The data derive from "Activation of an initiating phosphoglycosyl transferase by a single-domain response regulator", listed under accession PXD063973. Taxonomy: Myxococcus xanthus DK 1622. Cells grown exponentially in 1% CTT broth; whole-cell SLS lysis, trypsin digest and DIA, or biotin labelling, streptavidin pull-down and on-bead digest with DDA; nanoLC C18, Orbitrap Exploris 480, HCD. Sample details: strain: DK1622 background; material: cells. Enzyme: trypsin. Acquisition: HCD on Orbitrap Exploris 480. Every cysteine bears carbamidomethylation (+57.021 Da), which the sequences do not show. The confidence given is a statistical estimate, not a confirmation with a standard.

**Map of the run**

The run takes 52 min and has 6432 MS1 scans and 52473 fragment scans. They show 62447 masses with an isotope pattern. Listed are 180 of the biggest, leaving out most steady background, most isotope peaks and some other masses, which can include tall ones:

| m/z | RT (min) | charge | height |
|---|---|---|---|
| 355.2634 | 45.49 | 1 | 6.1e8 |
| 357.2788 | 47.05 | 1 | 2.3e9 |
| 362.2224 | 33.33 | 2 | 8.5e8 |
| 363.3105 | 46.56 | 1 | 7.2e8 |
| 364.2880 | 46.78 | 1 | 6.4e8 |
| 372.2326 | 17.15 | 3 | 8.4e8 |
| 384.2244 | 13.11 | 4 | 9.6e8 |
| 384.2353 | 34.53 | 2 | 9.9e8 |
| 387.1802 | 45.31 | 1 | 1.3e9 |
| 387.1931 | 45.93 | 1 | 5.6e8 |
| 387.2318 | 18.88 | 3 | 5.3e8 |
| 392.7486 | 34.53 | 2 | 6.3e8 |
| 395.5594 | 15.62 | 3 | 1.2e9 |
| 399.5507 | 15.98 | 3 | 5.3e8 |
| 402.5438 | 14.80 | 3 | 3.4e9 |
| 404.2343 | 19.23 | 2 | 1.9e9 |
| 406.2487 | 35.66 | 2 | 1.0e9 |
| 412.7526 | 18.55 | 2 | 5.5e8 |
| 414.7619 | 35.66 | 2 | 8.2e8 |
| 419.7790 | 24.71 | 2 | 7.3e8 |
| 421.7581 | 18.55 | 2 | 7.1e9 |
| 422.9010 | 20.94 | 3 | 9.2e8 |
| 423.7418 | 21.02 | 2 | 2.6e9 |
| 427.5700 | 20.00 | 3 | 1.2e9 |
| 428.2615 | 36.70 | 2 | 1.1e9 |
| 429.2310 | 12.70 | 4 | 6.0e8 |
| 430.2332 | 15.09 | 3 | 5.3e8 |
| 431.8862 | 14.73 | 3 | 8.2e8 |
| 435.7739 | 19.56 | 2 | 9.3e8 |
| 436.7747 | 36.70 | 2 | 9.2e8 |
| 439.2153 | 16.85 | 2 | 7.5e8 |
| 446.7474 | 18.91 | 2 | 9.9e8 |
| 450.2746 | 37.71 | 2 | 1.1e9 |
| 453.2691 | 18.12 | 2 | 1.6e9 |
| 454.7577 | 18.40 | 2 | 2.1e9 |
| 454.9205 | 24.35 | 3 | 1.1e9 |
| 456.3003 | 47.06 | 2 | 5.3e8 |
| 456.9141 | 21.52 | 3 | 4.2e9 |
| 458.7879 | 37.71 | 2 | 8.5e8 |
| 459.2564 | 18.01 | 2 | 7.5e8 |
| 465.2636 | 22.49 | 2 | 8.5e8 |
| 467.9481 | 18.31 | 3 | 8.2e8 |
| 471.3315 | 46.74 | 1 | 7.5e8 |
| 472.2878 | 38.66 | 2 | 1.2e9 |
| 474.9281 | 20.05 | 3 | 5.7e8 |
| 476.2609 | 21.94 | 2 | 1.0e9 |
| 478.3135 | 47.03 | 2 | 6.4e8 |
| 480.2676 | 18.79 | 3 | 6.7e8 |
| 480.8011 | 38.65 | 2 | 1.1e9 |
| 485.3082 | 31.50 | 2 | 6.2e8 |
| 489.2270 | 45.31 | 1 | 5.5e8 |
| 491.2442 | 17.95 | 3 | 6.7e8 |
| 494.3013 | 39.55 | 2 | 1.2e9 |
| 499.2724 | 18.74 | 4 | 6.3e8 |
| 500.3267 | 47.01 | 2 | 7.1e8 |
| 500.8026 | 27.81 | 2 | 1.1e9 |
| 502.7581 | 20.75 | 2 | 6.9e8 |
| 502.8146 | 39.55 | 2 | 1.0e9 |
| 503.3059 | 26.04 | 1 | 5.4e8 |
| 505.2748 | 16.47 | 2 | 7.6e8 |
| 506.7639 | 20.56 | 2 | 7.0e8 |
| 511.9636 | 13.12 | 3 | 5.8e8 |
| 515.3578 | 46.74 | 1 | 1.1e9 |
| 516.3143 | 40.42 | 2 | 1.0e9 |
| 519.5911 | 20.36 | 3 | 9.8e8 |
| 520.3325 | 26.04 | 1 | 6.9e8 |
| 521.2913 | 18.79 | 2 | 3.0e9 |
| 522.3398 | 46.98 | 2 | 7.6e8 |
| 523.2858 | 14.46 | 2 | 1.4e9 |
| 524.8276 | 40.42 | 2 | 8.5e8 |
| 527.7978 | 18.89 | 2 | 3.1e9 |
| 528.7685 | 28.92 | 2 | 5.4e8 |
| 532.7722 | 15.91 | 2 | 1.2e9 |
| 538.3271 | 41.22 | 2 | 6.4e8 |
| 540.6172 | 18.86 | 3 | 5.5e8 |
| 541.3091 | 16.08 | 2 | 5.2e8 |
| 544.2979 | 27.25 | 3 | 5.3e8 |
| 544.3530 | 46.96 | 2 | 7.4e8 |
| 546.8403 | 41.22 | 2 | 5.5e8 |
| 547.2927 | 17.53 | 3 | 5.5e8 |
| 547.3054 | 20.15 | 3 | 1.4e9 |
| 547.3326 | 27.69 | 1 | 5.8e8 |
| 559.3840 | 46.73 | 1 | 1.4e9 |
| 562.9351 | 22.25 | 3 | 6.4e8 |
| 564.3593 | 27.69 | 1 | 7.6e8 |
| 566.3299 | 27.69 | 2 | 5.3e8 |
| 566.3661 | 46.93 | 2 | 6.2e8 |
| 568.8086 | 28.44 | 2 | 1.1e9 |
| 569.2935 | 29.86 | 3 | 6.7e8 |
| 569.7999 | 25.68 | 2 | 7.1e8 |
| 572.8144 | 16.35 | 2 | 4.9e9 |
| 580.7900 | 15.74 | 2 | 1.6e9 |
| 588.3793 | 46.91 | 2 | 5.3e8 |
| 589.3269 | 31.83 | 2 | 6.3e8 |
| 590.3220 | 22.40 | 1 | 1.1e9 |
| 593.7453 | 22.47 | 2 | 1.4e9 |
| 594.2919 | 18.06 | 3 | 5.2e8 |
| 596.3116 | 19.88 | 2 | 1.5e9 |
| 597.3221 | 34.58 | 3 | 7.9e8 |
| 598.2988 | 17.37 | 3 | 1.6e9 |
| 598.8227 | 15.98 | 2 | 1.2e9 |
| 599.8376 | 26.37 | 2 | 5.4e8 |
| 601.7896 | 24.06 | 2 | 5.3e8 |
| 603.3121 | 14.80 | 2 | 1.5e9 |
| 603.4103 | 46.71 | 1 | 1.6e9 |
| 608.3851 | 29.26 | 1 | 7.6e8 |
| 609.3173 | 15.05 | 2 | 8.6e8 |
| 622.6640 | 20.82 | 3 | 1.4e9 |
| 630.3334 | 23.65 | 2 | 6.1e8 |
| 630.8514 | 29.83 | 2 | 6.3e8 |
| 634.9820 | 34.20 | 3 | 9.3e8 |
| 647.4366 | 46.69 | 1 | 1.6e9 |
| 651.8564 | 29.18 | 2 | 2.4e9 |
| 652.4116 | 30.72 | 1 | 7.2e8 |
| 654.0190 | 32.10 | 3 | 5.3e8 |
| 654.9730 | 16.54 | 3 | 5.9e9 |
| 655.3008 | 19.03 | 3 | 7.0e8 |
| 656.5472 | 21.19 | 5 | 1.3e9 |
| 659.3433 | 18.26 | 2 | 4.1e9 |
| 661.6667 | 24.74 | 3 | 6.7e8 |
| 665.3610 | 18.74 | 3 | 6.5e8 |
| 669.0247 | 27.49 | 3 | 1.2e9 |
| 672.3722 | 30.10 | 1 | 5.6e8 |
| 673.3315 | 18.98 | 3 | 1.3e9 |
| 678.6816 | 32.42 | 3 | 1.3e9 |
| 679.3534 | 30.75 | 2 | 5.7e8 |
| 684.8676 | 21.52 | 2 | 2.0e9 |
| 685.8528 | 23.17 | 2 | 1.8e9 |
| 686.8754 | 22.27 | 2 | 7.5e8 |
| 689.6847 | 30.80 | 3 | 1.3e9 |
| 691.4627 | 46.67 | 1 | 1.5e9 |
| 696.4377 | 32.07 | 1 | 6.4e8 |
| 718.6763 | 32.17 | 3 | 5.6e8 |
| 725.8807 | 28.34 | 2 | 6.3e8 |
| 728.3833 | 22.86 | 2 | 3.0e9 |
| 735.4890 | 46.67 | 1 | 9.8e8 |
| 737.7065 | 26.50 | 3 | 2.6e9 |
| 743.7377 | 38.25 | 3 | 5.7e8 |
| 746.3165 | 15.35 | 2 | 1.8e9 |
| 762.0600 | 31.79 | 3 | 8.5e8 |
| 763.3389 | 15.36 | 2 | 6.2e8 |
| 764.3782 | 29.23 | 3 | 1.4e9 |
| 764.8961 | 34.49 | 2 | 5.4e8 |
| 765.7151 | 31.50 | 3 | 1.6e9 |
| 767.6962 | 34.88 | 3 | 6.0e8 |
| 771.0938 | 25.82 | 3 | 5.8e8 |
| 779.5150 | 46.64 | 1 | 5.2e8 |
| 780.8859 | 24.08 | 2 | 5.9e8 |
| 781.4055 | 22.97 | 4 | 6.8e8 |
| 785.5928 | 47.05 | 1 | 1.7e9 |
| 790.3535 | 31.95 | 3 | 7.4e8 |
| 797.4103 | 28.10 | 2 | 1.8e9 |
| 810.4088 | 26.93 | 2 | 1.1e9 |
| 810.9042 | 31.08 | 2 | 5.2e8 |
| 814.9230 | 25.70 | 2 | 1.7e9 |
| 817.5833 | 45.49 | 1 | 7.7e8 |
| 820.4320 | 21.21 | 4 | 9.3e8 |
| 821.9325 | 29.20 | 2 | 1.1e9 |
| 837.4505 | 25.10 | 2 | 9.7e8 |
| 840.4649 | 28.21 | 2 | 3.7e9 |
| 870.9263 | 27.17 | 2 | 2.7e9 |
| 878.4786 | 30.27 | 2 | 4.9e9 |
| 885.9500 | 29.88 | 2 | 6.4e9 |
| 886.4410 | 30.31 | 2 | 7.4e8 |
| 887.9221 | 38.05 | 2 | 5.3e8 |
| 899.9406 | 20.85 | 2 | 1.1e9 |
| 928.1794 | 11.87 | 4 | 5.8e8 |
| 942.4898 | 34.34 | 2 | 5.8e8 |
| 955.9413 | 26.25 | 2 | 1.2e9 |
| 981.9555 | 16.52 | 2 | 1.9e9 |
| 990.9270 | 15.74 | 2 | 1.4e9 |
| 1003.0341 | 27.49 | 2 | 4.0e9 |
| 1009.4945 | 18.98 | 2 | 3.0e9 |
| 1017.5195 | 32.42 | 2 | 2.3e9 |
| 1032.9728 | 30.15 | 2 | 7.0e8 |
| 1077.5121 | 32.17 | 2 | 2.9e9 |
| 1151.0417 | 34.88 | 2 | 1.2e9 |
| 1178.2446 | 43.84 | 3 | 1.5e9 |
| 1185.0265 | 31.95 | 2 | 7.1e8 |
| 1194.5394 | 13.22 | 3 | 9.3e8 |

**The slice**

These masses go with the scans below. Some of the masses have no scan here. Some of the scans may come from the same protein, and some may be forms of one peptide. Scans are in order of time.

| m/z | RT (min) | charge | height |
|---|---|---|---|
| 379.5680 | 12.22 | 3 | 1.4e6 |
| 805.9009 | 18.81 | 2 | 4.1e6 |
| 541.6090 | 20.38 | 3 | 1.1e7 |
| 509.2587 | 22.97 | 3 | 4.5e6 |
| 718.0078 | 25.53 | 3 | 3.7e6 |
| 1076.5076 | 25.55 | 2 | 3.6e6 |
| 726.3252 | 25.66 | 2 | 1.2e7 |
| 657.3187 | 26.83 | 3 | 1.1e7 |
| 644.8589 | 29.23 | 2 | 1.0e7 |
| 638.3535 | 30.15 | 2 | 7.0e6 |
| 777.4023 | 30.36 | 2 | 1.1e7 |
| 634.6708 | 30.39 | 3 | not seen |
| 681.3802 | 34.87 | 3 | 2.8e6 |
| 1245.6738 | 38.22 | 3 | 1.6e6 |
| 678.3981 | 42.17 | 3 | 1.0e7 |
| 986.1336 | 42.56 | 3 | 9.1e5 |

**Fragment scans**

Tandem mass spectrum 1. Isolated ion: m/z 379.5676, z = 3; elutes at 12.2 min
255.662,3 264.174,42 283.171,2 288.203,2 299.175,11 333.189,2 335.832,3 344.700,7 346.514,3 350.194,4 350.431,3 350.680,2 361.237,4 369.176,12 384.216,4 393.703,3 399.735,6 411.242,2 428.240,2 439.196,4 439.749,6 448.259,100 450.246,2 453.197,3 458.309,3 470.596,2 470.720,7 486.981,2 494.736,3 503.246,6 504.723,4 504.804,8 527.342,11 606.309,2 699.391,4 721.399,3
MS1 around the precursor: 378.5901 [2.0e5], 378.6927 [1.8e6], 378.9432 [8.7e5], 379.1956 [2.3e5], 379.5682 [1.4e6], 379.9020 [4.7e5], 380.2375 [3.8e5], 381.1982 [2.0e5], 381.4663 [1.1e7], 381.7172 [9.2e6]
Peaks accounted for: y4 (527.34), y4++ (264.17), y6 +GD (699.39), y7++ +V (399.74), y8++ +P (448.26), y8+++ (299.18), y9++ +I (504.80), y4-NH3++ (255.66), y8-NH3++ (439.75), PVGD internal (369.18)
Interpretation: KIPVGDPVRR (near certain, 99%)

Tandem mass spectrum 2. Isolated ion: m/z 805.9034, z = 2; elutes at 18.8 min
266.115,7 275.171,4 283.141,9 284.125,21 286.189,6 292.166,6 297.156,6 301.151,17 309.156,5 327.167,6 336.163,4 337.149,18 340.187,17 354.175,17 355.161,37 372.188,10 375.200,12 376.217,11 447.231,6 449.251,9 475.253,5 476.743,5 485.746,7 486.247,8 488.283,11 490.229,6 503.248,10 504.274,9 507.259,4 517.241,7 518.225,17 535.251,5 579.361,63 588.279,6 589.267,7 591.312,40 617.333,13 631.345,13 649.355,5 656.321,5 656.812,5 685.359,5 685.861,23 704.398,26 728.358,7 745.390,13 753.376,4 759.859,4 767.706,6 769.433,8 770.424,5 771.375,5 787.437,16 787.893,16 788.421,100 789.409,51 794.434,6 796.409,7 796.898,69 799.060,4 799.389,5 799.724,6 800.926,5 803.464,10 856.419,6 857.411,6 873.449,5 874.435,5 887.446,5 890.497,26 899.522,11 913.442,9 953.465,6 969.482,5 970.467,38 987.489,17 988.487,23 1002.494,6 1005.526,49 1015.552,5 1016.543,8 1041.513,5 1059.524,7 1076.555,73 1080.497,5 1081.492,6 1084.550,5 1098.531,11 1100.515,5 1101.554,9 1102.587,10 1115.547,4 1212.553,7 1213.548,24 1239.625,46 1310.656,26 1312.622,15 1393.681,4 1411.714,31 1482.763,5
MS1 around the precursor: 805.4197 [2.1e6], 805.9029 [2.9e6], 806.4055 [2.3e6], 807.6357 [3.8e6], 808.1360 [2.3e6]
Peaks accounted for: y2 +QK (275.17), y3 +T (376.22), y4 +Q (504.27), y5 +S (591.31), y6 +I (704.40), y7 +V (803.46), y8 +S (890.50), y9 +D (1005.53), y10 +A (1076.56), y11 +Y (1239.63), y12 +A (1310.66), y13 +T (1411.71), y14 +A (1482.76), b3 +QAT (301.15), b4 +A (372.19), b5 +Y (535.25), y9-NH3 (988.49), y10-NH3 (1059.52), y13-H2O (1393.68), b3-H2O (283.14), b3-NH3 (284.13), b4-H2O (354.18), b4-NH3 (355.16), b5-H2O (517.24), b5-NH3 (518.23), b6-H2O (588.28), b6-NH3 (589.27), b10-H2O (1002.49), a5 (507.26), parent-H2O++ (796.90)
Interpretation: QATAYADSVISQTQK (near certain, 99%)

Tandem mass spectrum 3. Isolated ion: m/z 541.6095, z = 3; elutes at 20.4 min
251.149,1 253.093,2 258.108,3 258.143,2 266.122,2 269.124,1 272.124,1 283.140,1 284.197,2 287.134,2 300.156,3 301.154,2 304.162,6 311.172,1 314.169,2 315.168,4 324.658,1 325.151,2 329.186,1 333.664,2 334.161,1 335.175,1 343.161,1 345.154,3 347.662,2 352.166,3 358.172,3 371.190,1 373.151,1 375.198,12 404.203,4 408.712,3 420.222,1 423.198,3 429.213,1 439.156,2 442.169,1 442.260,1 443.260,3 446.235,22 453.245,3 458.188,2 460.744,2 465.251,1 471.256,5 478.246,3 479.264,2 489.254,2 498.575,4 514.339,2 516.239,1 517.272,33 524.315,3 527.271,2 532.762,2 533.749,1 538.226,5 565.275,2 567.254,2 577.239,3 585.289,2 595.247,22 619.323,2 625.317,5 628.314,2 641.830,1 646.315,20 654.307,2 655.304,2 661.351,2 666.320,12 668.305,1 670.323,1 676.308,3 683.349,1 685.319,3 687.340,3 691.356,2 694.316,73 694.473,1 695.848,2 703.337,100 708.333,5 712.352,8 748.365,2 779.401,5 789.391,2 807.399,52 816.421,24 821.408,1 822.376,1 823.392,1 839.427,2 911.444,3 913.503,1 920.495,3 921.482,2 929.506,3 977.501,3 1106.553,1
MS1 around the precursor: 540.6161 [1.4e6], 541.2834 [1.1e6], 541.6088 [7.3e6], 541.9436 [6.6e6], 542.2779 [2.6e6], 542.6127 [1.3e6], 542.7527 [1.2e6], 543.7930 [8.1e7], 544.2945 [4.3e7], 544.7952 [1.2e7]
Peaks accounted for: y2 +ER (304.16), y3 +A (375.20), y4 +A (446.24), y5 +A (517.27), y6 +E (646.32), y7 +G (703.34), y8 +L (816.42), y8++ (408.71), y9 +L (929.51), y9++ (465.25), b4 (423.20), b5 +D (538.23), b6 +G (595.25), b7 +V (694.32), b7++ (347.66), b8 +L (807.40), b8++ (404.20), b9++ +L (460.74), b10 +G (977.50), b10++ (489.25), b11 +E (1106.55), y2-NH3 (287.13), y3-NH3 (358.17), y4-NH3 (429.21), y7-H2O (685.32), b6-H2O (577.24), b7-H2O (676.31), b8-H2O (789.39), a6 (567.25), a7 (666.32), a8 (779.40), HD internal (253.09), GEA internal (258.11), DGV internal (272.12), LLG internal (284.20), LGE internal (300.16), ADGV internal (343.16), LGEA internal (371.19), HDAD internal (439.16)
Interpretation: VHDADGVLLGEAAAER (near certain, 99%)

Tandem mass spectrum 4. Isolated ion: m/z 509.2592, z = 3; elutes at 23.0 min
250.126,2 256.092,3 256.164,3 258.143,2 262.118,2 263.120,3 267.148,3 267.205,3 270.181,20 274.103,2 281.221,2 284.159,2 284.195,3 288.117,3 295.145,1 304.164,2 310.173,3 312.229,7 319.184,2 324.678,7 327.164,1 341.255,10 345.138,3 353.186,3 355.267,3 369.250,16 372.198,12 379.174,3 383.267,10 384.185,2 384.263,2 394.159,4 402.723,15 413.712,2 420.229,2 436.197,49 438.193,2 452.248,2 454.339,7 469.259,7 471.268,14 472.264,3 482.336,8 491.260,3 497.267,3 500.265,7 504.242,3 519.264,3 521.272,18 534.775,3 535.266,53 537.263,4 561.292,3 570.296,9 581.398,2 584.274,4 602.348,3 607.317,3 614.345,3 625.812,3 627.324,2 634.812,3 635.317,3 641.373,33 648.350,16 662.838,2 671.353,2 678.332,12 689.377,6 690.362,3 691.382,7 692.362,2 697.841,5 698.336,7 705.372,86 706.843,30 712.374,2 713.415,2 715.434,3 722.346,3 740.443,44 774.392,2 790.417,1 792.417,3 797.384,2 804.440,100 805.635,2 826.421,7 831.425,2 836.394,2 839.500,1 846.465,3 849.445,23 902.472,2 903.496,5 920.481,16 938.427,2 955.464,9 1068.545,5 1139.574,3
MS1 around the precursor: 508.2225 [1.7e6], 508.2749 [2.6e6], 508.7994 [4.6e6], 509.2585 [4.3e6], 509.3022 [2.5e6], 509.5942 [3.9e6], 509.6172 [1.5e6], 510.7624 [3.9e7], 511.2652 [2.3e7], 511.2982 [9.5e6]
Peaks accounted for: y3 +FFR (469.26), y4 +D (584.27), y5 +K (712.37), y6 +N (826.42), y6++ (413.71), y7 +E (955.46), y8 +L (1068.55), y8++ (534.78), y9 +A (1139.57), y9++ (570.30), y10++ +E (634.81), y11++ +S (678.33), y12++ +G (706.84), b3 +LGS (258.14), y7-NH3 (938.43), y9-H2O++ (561.29), y10-H2O++ (625.81), y12-H2O++ (697.84), y12-NH3++ (698.34), y10++ 13C (635.32)
Interpretation: LGSEALENKDFFR (very likely, 90%)
Probably co-isolated: LVVGLVGM(ox)GR/2 at m/z 508.80, with b3 (312.23), b4 (369.25), y3 (379.17), y4 (436.20), b5 (482.34), y5 (535.27), b6 (581.40), y6 (648.35), y7 (705.37), y8 (804.44)

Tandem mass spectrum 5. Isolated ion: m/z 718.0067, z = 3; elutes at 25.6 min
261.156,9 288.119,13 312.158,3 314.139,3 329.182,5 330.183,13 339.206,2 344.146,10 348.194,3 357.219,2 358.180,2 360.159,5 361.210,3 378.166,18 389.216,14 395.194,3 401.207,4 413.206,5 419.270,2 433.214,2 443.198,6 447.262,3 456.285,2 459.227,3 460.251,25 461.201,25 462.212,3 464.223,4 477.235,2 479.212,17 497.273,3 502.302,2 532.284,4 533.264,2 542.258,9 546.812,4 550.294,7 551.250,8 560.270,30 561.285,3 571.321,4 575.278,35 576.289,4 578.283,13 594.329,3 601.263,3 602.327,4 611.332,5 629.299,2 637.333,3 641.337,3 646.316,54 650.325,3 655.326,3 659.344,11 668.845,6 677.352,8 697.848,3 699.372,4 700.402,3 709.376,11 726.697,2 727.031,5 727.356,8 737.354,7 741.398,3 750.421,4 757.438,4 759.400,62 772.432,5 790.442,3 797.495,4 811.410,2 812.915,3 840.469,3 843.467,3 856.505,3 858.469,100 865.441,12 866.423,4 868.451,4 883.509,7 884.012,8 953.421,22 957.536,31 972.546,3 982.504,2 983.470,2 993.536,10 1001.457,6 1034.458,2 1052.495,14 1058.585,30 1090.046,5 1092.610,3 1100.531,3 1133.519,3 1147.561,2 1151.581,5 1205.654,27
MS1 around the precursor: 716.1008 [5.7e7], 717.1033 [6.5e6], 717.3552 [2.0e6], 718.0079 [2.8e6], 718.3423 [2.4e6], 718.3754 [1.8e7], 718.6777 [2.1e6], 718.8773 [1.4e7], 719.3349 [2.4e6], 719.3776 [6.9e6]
Peaks accounted for: y4 (464.22), y5 +S (551.25), y6 +V (650.33), y7 +S (737.35), y9 +SE (953.42), y10 +V (1052.50), y11 +V (1151.58), y11++ (576.29), b3 +SEA (288.12), b4 +L (401.21), b10 (1001.46), b11 +V (1100.53)
Interpretation: SEALSAEGQQVVSESVSGMEK (very likely, 90%)
Probably co-isolated: TEFTVVLANAGANK/2 at m/z 717.88, with y2 (261.16), b3 (378.17), y4 (389.22), y5 (460.25), b5 (578.28), b6 (677.35), b7 (790.44)

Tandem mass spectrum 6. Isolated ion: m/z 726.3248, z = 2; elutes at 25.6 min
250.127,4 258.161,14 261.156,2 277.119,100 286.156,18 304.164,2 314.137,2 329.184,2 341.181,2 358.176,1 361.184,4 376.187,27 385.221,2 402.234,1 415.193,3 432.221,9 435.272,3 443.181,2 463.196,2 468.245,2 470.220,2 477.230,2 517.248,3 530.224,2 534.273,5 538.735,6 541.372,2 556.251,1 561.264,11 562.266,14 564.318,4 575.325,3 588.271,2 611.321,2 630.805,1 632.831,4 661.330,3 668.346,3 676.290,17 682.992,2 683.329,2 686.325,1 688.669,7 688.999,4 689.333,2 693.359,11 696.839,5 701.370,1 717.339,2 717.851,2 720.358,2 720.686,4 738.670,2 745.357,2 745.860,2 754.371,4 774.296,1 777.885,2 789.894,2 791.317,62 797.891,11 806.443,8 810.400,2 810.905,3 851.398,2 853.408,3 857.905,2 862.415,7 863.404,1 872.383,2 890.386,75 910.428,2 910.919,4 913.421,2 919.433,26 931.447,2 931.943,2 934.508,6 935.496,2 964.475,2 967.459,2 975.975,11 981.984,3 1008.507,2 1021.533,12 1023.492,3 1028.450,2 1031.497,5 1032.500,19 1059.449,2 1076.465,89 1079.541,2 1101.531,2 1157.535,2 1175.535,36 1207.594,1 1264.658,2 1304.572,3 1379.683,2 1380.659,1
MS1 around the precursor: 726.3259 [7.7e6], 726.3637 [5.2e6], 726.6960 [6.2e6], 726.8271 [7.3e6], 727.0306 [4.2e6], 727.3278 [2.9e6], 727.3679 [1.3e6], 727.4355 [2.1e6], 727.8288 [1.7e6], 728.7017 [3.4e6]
Peaks accounted for: y2 +ER (304.16), y3 +G (361.18), y4 +A (432.22), y5 +E (561.26), y6 +D (676.29), y7 +D (791.32), y8 +V (890.39), y9 +W (1076.47), y9++ (538.74), y10 +V (1175.54), y10++ (588.27), y11 +E (1304.57), b2 +FE (277.12), b3 +V (376.19), b4 +W (562.27), b5 +V (661.33), y4-NH3 (415.19), y7-NH3 (774.30), y8-H2O (872.38), y9-NH3 (1059.45), y9-NH3++ (530.22), b3-H2O (358.18), a4 (534.27), VW-CO internal (258.16), VW internal (286.16), VWV internal (385.22)
Interpretation: FEVWVDDEAGER (near certain, 99%)

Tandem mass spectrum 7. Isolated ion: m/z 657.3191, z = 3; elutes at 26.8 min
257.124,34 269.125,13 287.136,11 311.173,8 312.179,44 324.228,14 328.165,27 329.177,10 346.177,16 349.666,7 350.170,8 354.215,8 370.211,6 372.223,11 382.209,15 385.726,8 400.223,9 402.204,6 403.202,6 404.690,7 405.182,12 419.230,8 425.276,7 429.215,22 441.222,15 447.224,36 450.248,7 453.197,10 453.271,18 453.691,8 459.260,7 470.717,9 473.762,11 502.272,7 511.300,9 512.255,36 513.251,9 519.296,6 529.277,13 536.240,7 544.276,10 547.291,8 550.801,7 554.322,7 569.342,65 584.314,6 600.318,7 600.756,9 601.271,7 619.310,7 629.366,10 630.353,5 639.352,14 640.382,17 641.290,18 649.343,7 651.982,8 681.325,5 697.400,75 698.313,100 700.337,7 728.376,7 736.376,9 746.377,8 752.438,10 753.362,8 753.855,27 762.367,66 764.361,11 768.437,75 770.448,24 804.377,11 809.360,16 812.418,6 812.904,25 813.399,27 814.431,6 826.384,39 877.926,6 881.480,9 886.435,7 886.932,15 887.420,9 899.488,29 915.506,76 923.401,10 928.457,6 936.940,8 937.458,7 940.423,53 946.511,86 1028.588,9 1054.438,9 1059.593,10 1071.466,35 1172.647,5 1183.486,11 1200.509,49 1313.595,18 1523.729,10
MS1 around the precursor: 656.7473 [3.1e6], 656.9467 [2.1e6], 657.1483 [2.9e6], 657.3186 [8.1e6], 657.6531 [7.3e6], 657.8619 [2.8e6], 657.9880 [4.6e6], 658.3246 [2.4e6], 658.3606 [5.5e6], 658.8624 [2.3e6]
Peaks accounted for: y2 +HR (312.18), y3 +E (441.22), y4 +A (512.26), y6 +GE (698.31), y6++ (349.67), y7 +Q (826.38), y8 +N (940.42), y8++ (470.72), y9 +M (1071.47), y9++ (536.24), y10 +E (1200.51), y10++ (600.76), y11 +I (1313.60), y13 +PL (1523.73), y13++ (762.37), y14++ +T (812.90), y15++ +F (886.44), y16++ +T (936.94), b3 +PTF (346.18), b4 +T (447.22), b5 +P (544.28), b7 +LI (770.45), b8 +E (899.49), y7-NH3 (809.36), y7-H2O++ (404.69), y7-NH3++ (405.18), y8-NH3 (923.40), y9-NH3 (1054.44), y10-NH3 (1183.49), y13-H2O++ (753.36), y13-NH3++ (753.86), y14-NH3++ (804.38), y15-NH3++ (877.93), b3-H2O (328.17), b4-H2O (429.22), b6-H2O (639.35), b7-H2O (752.44), b8-H2O (881.48), a4 (419.23), PLI internal (324.23), TFT internal (350.17), TPLI internal (425.28), PLIE internal (453.27), FTPL internal (459.26), PLIEM internal (584.31), y14++ 13C (813.40), y15++ 13C (886.93)
Interpretation: PTFTPLIEMNQGEAEHR (near certain, 99%)

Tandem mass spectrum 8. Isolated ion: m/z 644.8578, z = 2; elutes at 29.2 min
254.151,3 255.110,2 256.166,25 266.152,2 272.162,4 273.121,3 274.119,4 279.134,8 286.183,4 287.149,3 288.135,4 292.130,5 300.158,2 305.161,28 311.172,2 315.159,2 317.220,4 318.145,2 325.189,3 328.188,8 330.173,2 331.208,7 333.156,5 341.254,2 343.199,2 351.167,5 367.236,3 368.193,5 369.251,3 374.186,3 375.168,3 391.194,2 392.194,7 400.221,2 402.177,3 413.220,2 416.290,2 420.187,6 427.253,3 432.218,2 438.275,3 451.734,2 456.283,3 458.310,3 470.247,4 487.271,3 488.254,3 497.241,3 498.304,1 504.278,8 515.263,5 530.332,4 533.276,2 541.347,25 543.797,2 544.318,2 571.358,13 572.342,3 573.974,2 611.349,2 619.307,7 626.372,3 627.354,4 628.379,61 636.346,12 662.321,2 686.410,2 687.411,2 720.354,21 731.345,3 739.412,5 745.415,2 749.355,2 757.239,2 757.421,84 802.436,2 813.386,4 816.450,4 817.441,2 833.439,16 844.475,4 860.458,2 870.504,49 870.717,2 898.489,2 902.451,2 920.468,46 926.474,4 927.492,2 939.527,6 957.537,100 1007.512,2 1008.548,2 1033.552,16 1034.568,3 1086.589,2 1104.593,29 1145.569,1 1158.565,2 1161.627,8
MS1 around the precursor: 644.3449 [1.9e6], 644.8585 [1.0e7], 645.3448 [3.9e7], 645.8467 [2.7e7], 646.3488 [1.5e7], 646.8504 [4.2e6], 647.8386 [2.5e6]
Peaks accounted for: y3 +SER (391.19), y4 +L (504.28), y5 +D (619.31), y6 +T (720.35), y7 +I (833.44), y8 +S (920.47), y9 +L (1033.55), y10 +A (1104.59), b3 +AIA (256.17), b4 +L (369.25), b5 +S (456.28), y8-H2O++ (451.73), y10-H2O (1086.59), y10-H2O++ (543.80), b5-H2O (438.28), a4 (341.25), parent-NH3++ (636.35), ALS-H2O internal (254.15), ALS internal (272.16)
Interpretation: AIALSITDLSER (near certain, 99%)

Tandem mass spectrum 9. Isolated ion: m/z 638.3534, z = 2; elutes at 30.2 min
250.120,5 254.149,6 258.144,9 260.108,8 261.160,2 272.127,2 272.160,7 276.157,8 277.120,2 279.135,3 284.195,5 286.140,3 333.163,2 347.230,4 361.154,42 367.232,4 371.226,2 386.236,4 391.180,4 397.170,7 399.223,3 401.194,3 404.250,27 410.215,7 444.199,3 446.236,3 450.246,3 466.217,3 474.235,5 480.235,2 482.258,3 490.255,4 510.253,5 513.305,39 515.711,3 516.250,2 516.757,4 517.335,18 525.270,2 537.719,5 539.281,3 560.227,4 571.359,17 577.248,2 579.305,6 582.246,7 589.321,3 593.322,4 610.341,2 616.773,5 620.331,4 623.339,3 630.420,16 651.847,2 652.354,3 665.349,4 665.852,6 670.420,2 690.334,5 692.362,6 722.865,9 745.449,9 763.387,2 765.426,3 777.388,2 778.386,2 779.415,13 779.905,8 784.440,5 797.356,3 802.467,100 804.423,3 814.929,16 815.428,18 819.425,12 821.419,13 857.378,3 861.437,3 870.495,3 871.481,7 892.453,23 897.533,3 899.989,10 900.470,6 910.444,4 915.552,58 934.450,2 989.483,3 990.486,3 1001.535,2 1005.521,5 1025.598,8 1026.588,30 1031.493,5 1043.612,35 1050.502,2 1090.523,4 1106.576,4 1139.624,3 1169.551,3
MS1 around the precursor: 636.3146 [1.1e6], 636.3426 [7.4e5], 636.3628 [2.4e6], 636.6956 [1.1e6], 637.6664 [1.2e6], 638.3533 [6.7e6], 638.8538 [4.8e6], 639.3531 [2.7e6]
Peaks accounted for: y3 +TVK (347.23), y4 +G (404.25), y5 +I (517.34), y6 +I (630.42), y7 +D (745.45), y8 +G (802.47), y9 +I (915.55), y10 +Q (1043.61), b3 +TMQ (361.15), b4 +I (474.24), y4-H2O (386.24), y9-H2O (897.53), y10-H2O (1025.60), y10-NH3 (1026.59), y10-H2O++ (513.31), a3 (333.16), GTV internal (258.14), MQ internal (260.11), IIG internal (284.20), IGD internal (286.14), IGDI internal (399.22)
Interpretation: TMQIGDIIGTVK (near certain, 99%)
Probably co-isolated: GLTIAELEFQR/2 at m/z 638.85, with b3 (272.16), y3 (450.25), y6 (821.42), y7 (892.45)

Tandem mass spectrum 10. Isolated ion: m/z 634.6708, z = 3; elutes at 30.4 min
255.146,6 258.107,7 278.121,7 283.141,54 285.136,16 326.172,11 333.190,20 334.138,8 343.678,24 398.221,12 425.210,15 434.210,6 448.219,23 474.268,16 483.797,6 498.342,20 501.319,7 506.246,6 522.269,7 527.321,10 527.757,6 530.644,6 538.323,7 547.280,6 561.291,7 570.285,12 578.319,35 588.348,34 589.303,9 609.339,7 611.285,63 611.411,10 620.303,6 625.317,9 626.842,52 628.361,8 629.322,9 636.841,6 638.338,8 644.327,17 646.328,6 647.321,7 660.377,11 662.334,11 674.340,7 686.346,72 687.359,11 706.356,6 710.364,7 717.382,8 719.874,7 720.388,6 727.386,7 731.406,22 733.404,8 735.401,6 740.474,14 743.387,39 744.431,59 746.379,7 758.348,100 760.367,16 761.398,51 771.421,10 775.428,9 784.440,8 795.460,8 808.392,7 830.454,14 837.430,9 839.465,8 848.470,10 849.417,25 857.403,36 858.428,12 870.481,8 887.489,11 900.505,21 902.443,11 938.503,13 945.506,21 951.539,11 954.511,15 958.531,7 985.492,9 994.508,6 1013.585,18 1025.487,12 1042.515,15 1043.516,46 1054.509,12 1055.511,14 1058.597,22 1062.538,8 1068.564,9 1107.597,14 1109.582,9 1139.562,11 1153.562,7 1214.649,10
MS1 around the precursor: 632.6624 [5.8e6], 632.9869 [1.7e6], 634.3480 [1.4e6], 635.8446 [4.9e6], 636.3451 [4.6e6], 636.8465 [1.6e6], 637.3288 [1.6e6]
Peaks accounted for: y4 (474.27), y5 +D (589.30), y6 +P (686.35), y6++ (343.68), y7 +Y (849.42), y7++ (425.21), y10 +GGV (1062.54), b5 (527.32), b10 (954.51)
Interpretation: VLSQVLEAGGVYPDDALR (very likely, 90%)
Probably co-isolated: FHLYTVPGQVFYDASR/3 at m/z 633.99, with b2 (285.14), y3 (333.19), b3 (398.22), y4 (448.22), y5 (611.29), b5 (662.33), y6 (758.35), b6 (761.40)

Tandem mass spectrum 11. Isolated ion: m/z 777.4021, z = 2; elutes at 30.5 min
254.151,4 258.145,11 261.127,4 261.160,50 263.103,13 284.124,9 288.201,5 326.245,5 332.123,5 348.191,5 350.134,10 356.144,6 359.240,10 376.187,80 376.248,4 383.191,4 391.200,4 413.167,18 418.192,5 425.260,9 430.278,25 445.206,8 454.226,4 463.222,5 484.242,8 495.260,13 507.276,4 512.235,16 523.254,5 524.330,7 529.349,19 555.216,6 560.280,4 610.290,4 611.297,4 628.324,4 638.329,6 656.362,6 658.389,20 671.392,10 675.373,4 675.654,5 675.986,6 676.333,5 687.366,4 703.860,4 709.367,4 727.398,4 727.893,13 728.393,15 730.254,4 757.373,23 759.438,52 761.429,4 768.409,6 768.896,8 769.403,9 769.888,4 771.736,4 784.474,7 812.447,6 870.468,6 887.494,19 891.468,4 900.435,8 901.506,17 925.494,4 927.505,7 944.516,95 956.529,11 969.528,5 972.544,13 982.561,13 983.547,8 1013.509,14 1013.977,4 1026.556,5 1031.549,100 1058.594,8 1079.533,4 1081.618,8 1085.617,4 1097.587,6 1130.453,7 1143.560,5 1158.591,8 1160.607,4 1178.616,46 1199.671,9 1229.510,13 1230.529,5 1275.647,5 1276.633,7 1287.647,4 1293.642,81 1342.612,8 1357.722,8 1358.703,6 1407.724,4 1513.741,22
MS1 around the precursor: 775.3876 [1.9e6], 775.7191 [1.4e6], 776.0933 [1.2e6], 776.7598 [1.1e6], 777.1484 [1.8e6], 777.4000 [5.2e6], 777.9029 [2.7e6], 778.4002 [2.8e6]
Peaks accounted for: y3 +LAR (359.24), y4 +A (430.28), y5 +V (529.35), y6 +E (658.39), y7 +T (759.44), y8 +Q (887.49), y9 +G (944.52), y10 +S (1031.55), y11 +F (1178.62), y12 +D (1293.64), b2 +FL (261.16), b3 +D (376.19), b4 +F (523.25), b5 +S (610.29), y8-NH3 (870.47), y10-H2O++ (507.28), y11-H2O (1160.61), a3 (348.19), a4 (495.26), parent-NH3++ (768.90), DF internal (263.10), DFS-H2O internal (332.12), DFS internal (350.13), LDFS internal (463.22), parent-NH3++ 13C (769.40)
Interpretation: FLDFSGQTEVALAR (near certain, 99%)
Probably co-isolated: VAALAKEELGVPEGEVPEESDGDLFVHLR/4 at m/z 777.15, with y2 (288.20), y3 (425.26), y4 (524.33), b8 (812.45), y8 (956.53), b10 (982.56), y10 (1158.59)

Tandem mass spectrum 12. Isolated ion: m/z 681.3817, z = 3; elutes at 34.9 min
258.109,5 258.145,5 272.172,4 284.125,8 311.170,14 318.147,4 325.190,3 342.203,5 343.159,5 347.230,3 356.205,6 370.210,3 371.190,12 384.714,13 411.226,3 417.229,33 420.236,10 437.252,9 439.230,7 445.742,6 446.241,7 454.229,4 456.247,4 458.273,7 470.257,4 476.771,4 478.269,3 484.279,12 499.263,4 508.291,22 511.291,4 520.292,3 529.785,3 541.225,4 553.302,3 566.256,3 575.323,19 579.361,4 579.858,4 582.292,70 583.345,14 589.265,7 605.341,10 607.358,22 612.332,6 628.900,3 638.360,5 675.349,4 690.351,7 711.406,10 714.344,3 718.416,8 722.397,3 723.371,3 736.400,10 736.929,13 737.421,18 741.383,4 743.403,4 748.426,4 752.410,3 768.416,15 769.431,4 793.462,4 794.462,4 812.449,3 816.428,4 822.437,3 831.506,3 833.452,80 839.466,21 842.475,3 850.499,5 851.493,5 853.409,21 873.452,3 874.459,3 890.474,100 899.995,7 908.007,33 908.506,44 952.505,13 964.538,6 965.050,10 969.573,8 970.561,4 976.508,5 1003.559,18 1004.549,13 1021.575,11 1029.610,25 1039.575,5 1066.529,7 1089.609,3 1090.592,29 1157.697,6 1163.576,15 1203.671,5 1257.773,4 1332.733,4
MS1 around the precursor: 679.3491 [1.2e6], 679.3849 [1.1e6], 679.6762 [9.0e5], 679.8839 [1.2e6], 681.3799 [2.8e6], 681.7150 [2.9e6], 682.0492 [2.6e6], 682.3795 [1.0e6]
Peaks accounted for: y3 +YVR (437.25), y4 +A (508.29), y5 +V (607.36), y6 +E (736.40), y7 +P (833.45), y7++ (417.23), y8 +G (890.47), y8++ (445.74), y9 +L (1003.56), y10 +S (1090.59), y11 +L (1203.67), b3 +LQE (371.19), b4 +L (484.28), b5 +V (583.35), b6 +Q (711.41), b7 +G (768.42), b8 +A (839.47), b10 +LS (1039.58), y7-NH3 (816.43), y8-NH3 (873.45), b8-NH3 (822.44), b10-H2O (1021.58), QE internal (258.11), SLG internal (258.15), GPE internal (284.13), ELV internal (342.20), QGAL internal (370.21), y8++ 13C (446.24), y8-NH3 13C (874.46)
Interpretation: LQELVQGALSLGPEVAYVR (near certain, 99%)

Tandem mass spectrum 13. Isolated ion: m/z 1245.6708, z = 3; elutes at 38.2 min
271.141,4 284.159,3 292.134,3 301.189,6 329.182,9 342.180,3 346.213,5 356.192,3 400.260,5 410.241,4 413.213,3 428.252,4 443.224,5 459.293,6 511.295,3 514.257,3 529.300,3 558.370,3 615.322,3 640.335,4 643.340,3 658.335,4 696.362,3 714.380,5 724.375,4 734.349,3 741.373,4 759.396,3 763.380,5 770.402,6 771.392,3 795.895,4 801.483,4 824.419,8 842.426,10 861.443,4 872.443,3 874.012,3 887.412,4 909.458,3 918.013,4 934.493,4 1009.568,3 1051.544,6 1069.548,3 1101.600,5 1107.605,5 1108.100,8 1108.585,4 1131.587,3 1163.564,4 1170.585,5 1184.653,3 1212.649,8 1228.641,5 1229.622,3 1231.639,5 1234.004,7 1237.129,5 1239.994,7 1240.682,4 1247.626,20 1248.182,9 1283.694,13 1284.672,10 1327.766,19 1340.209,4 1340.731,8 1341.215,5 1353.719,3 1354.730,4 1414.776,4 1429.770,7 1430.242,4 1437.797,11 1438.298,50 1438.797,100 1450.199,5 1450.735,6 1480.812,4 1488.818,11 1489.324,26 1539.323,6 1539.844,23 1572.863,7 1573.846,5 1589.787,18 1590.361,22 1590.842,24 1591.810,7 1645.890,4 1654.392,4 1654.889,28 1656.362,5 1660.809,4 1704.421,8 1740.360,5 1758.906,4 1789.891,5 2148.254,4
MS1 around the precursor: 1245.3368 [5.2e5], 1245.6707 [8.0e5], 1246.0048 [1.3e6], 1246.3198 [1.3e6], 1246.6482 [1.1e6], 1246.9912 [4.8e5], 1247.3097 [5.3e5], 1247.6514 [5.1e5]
Peaks accounted for: y10 (1170.59), y12 +AL (1354.73), y23++ (1212.65), y24++ +A (1248.18), y25++ +A (1283.69), y26++ +L (1340.21), y28++ +PV (1438.30), y29++ +T (1488.82), y30++ +T (1539.32), y32++ +ET (1654.39), b4 (329.18), b5 +V (428.25), b7 +ET (658.34), b8 +T (759.40), b13 (1240.68), b30++ (1480.81), y13-NH3 (1450.74), y21-H2O++ (1131.59), y28-NH3++ (1429.77), y32-NH3++ (1645.89), b5-H2O (410.24), b7-H2O (640.34), b8-H2O (741.37), b9-H2O (842.43), b16-H2O (1437.80), a4 (301.19), a5 (400.26), parent-NH3+++ (1239.99), y28++ 13C (1438.80), y29++ 13C (1489.32)
Interpretation: GTGLVETTTPVLAAGSTAQLGTLQLALHEEGLSQ(deam)TLR (toss-up, 50%); alternatively GTGLVETTTPVLAAGSTAQ(deam)LGTLQLALHEEGLSQTLR (long shot, 15%); alternatively GTGLVETTTPVLAAGSTAQLGTLQ(deam)LALHEEGLSQTLR (long shot, 15%)
Too few site-determining ions to place the modification firmly.

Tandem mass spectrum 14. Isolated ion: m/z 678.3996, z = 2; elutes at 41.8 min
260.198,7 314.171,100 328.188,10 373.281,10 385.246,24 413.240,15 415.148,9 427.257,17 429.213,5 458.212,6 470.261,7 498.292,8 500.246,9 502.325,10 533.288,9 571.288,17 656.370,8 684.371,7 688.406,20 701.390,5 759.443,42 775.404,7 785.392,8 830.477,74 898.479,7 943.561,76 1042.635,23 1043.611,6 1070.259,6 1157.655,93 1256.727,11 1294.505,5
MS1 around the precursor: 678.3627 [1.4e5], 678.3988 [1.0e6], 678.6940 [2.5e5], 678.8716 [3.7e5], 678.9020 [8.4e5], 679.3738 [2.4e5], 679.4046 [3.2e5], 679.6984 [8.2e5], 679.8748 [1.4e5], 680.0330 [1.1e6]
Peaks accounted for: y2 +LK (260.20), y3 +L (373.28), y4 +E (502.33), y5 +W (688.41), y6 +A (759.44), y7 +A (830.48), y8 +L (943.56), y9 +V (1042.64), y10 +D (1157.66), y11 +V (1256.73), b3 +VVD (314.17), b4 +V (413.24), a4 (385.25), DVL internal (328.19), VDVL internal (427.26), WEL internal (429.21)
Interpretation: VVDVLAAWELLK (near certain, 99%)

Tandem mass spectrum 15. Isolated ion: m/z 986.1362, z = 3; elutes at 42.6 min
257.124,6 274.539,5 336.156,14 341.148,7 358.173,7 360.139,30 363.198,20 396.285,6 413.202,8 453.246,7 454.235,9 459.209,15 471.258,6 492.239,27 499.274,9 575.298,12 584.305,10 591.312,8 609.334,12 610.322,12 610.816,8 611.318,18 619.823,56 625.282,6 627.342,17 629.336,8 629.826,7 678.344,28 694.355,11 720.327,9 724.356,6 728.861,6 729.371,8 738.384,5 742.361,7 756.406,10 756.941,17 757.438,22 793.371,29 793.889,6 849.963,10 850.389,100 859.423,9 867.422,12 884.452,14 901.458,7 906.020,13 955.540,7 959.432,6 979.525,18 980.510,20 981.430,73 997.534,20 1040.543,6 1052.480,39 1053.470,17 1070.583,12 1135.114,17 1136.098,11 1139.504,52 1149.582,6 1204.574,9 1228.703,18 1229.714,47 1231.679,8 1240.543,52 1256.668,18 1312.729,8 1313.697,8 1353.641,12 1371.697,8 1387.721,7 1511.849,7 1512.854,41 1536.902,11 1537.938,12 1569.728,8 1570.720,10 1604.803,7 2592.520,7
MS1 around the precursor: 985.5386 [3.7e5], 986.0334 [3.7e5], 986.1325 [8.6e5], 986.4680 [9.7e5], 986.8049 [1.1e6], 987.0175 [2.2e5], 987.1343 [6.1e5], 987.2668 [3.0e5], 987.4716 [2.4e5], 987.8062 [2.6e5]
Peaks accounted for: y3 +STR (363.20), y4 +E (492.24), y5 +V (591.31), y6 +S (678.34), y7 +D (793.37), y8 +G (850.39), y9 +M (981.43), y10 +A (1052.48), y11 +S (1139.50), y12 +T (1240.54), y13 +L (1353.64), y15 +SE (1569.73), b2 +QQ (257.12), b3 +T (358.17), b4 +I (471.26), b6 +GV (627.34), b8 +EQ (884.45), b9 +I (997.53), b12 +STA (1256.67), b3-NH3 (341.15), b4-H2O (453.25), b4-NH3 (454.24), b6-H2O (609.33), b6-NH3 (610.32), b7-H2O (738.38), b8-NH3 (867.42), b9-H2O (979.53), b9-NH3 (980.51), y15 13C (1570.72)
Interpretation: QQTIGVEQISTAMSELTSAMGDSVESTR (near certain, 99%)

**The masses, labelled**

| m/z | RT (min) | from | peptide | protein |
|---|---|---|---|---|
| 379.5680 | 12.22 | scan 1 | KIPVGDPVRR | Phosphatidate phosphatase APP1 catalytic domain-containing protein (Q1D9B0) |
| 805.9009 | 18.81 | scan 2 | QATAYADSVISQTQK | mcp |
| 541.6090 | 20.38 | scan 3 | VHDADGVLLGEAAAER | mcp |
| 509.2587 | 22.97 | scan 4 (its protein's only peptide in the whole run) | LGSEALENKDFFR | Competence lipoprotein ComL (Q1DAU0) (rests on one peptide) |
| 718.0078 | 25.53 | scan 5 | SEALSAEGQQVVSESVSGMEK | mcp |
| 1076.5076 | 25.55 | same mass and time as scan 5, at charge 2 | SEALSAEGQQVVSESVSGMEK | mcp |
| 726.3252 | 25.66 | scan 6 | FEVWVDDEAGER | PilZ domain-containing protein (Q1D905) |
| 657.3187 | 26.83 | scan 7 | PTFTPLIEMNQGEAEHR | PilZ domain-containing protein (Q1D905) |
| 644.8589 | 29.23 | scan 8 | AIALSITDLSER | mcp |
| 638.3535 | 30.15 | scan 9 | TMQIGDIIGTVK | mcp |
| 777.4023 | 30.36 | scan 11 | FLDFSGQTEVALAR | PilZ domain-containing protein (Q1D905) |
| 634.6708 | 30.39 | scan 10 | VLSQVLEAGGVYPDDALR | Phosphatidate phosphatase APP1 catalytic domain-containing protein (Q1D9B0) |
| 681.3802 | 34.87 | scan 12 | LQELVQGALSLGPEVAYVR | mcp |
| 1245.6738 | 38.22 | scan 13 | GTGLVETTTPVLAAGSTAQLGTLQLALHEEGLSQ(deam)TLR (uncertain) | mcp, if the peptide is right |
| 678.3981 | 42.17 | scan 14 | VVDVLAAWELLK | PilZ domain-containing protein (Q1D905) |
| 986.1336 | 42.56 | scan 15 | QQTIGVEQISTAMSELTSAMGDSVESTR | mcp |

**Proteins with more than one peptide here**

- Scans 1 and 10: 2 peptides of Phosphatidate phosphatase APP1 catalytic domain-containing protein (MXAN_2544, Q1D9B0). These scans cover residues 165-182 and 189-198 of its 346 residues.
- Scans 2, 3, 5, 8, 9, 12 and 15: 7 peptides of Methyl accepting chemotaxis protein (mcp, Q1D8X3). These scans cover residues 88-122, 311-346, 353-376 and 486-513 of its 538 residues. Scan 13 may belong here too.
- Scans 6, 7, 11 and 14: 4 peptides of PilZ domain-containing protein (MXAN_2649, Q1D905). These scans cover residues 58-74, 85-96, 164-177 and 207-218 of its 229 residues.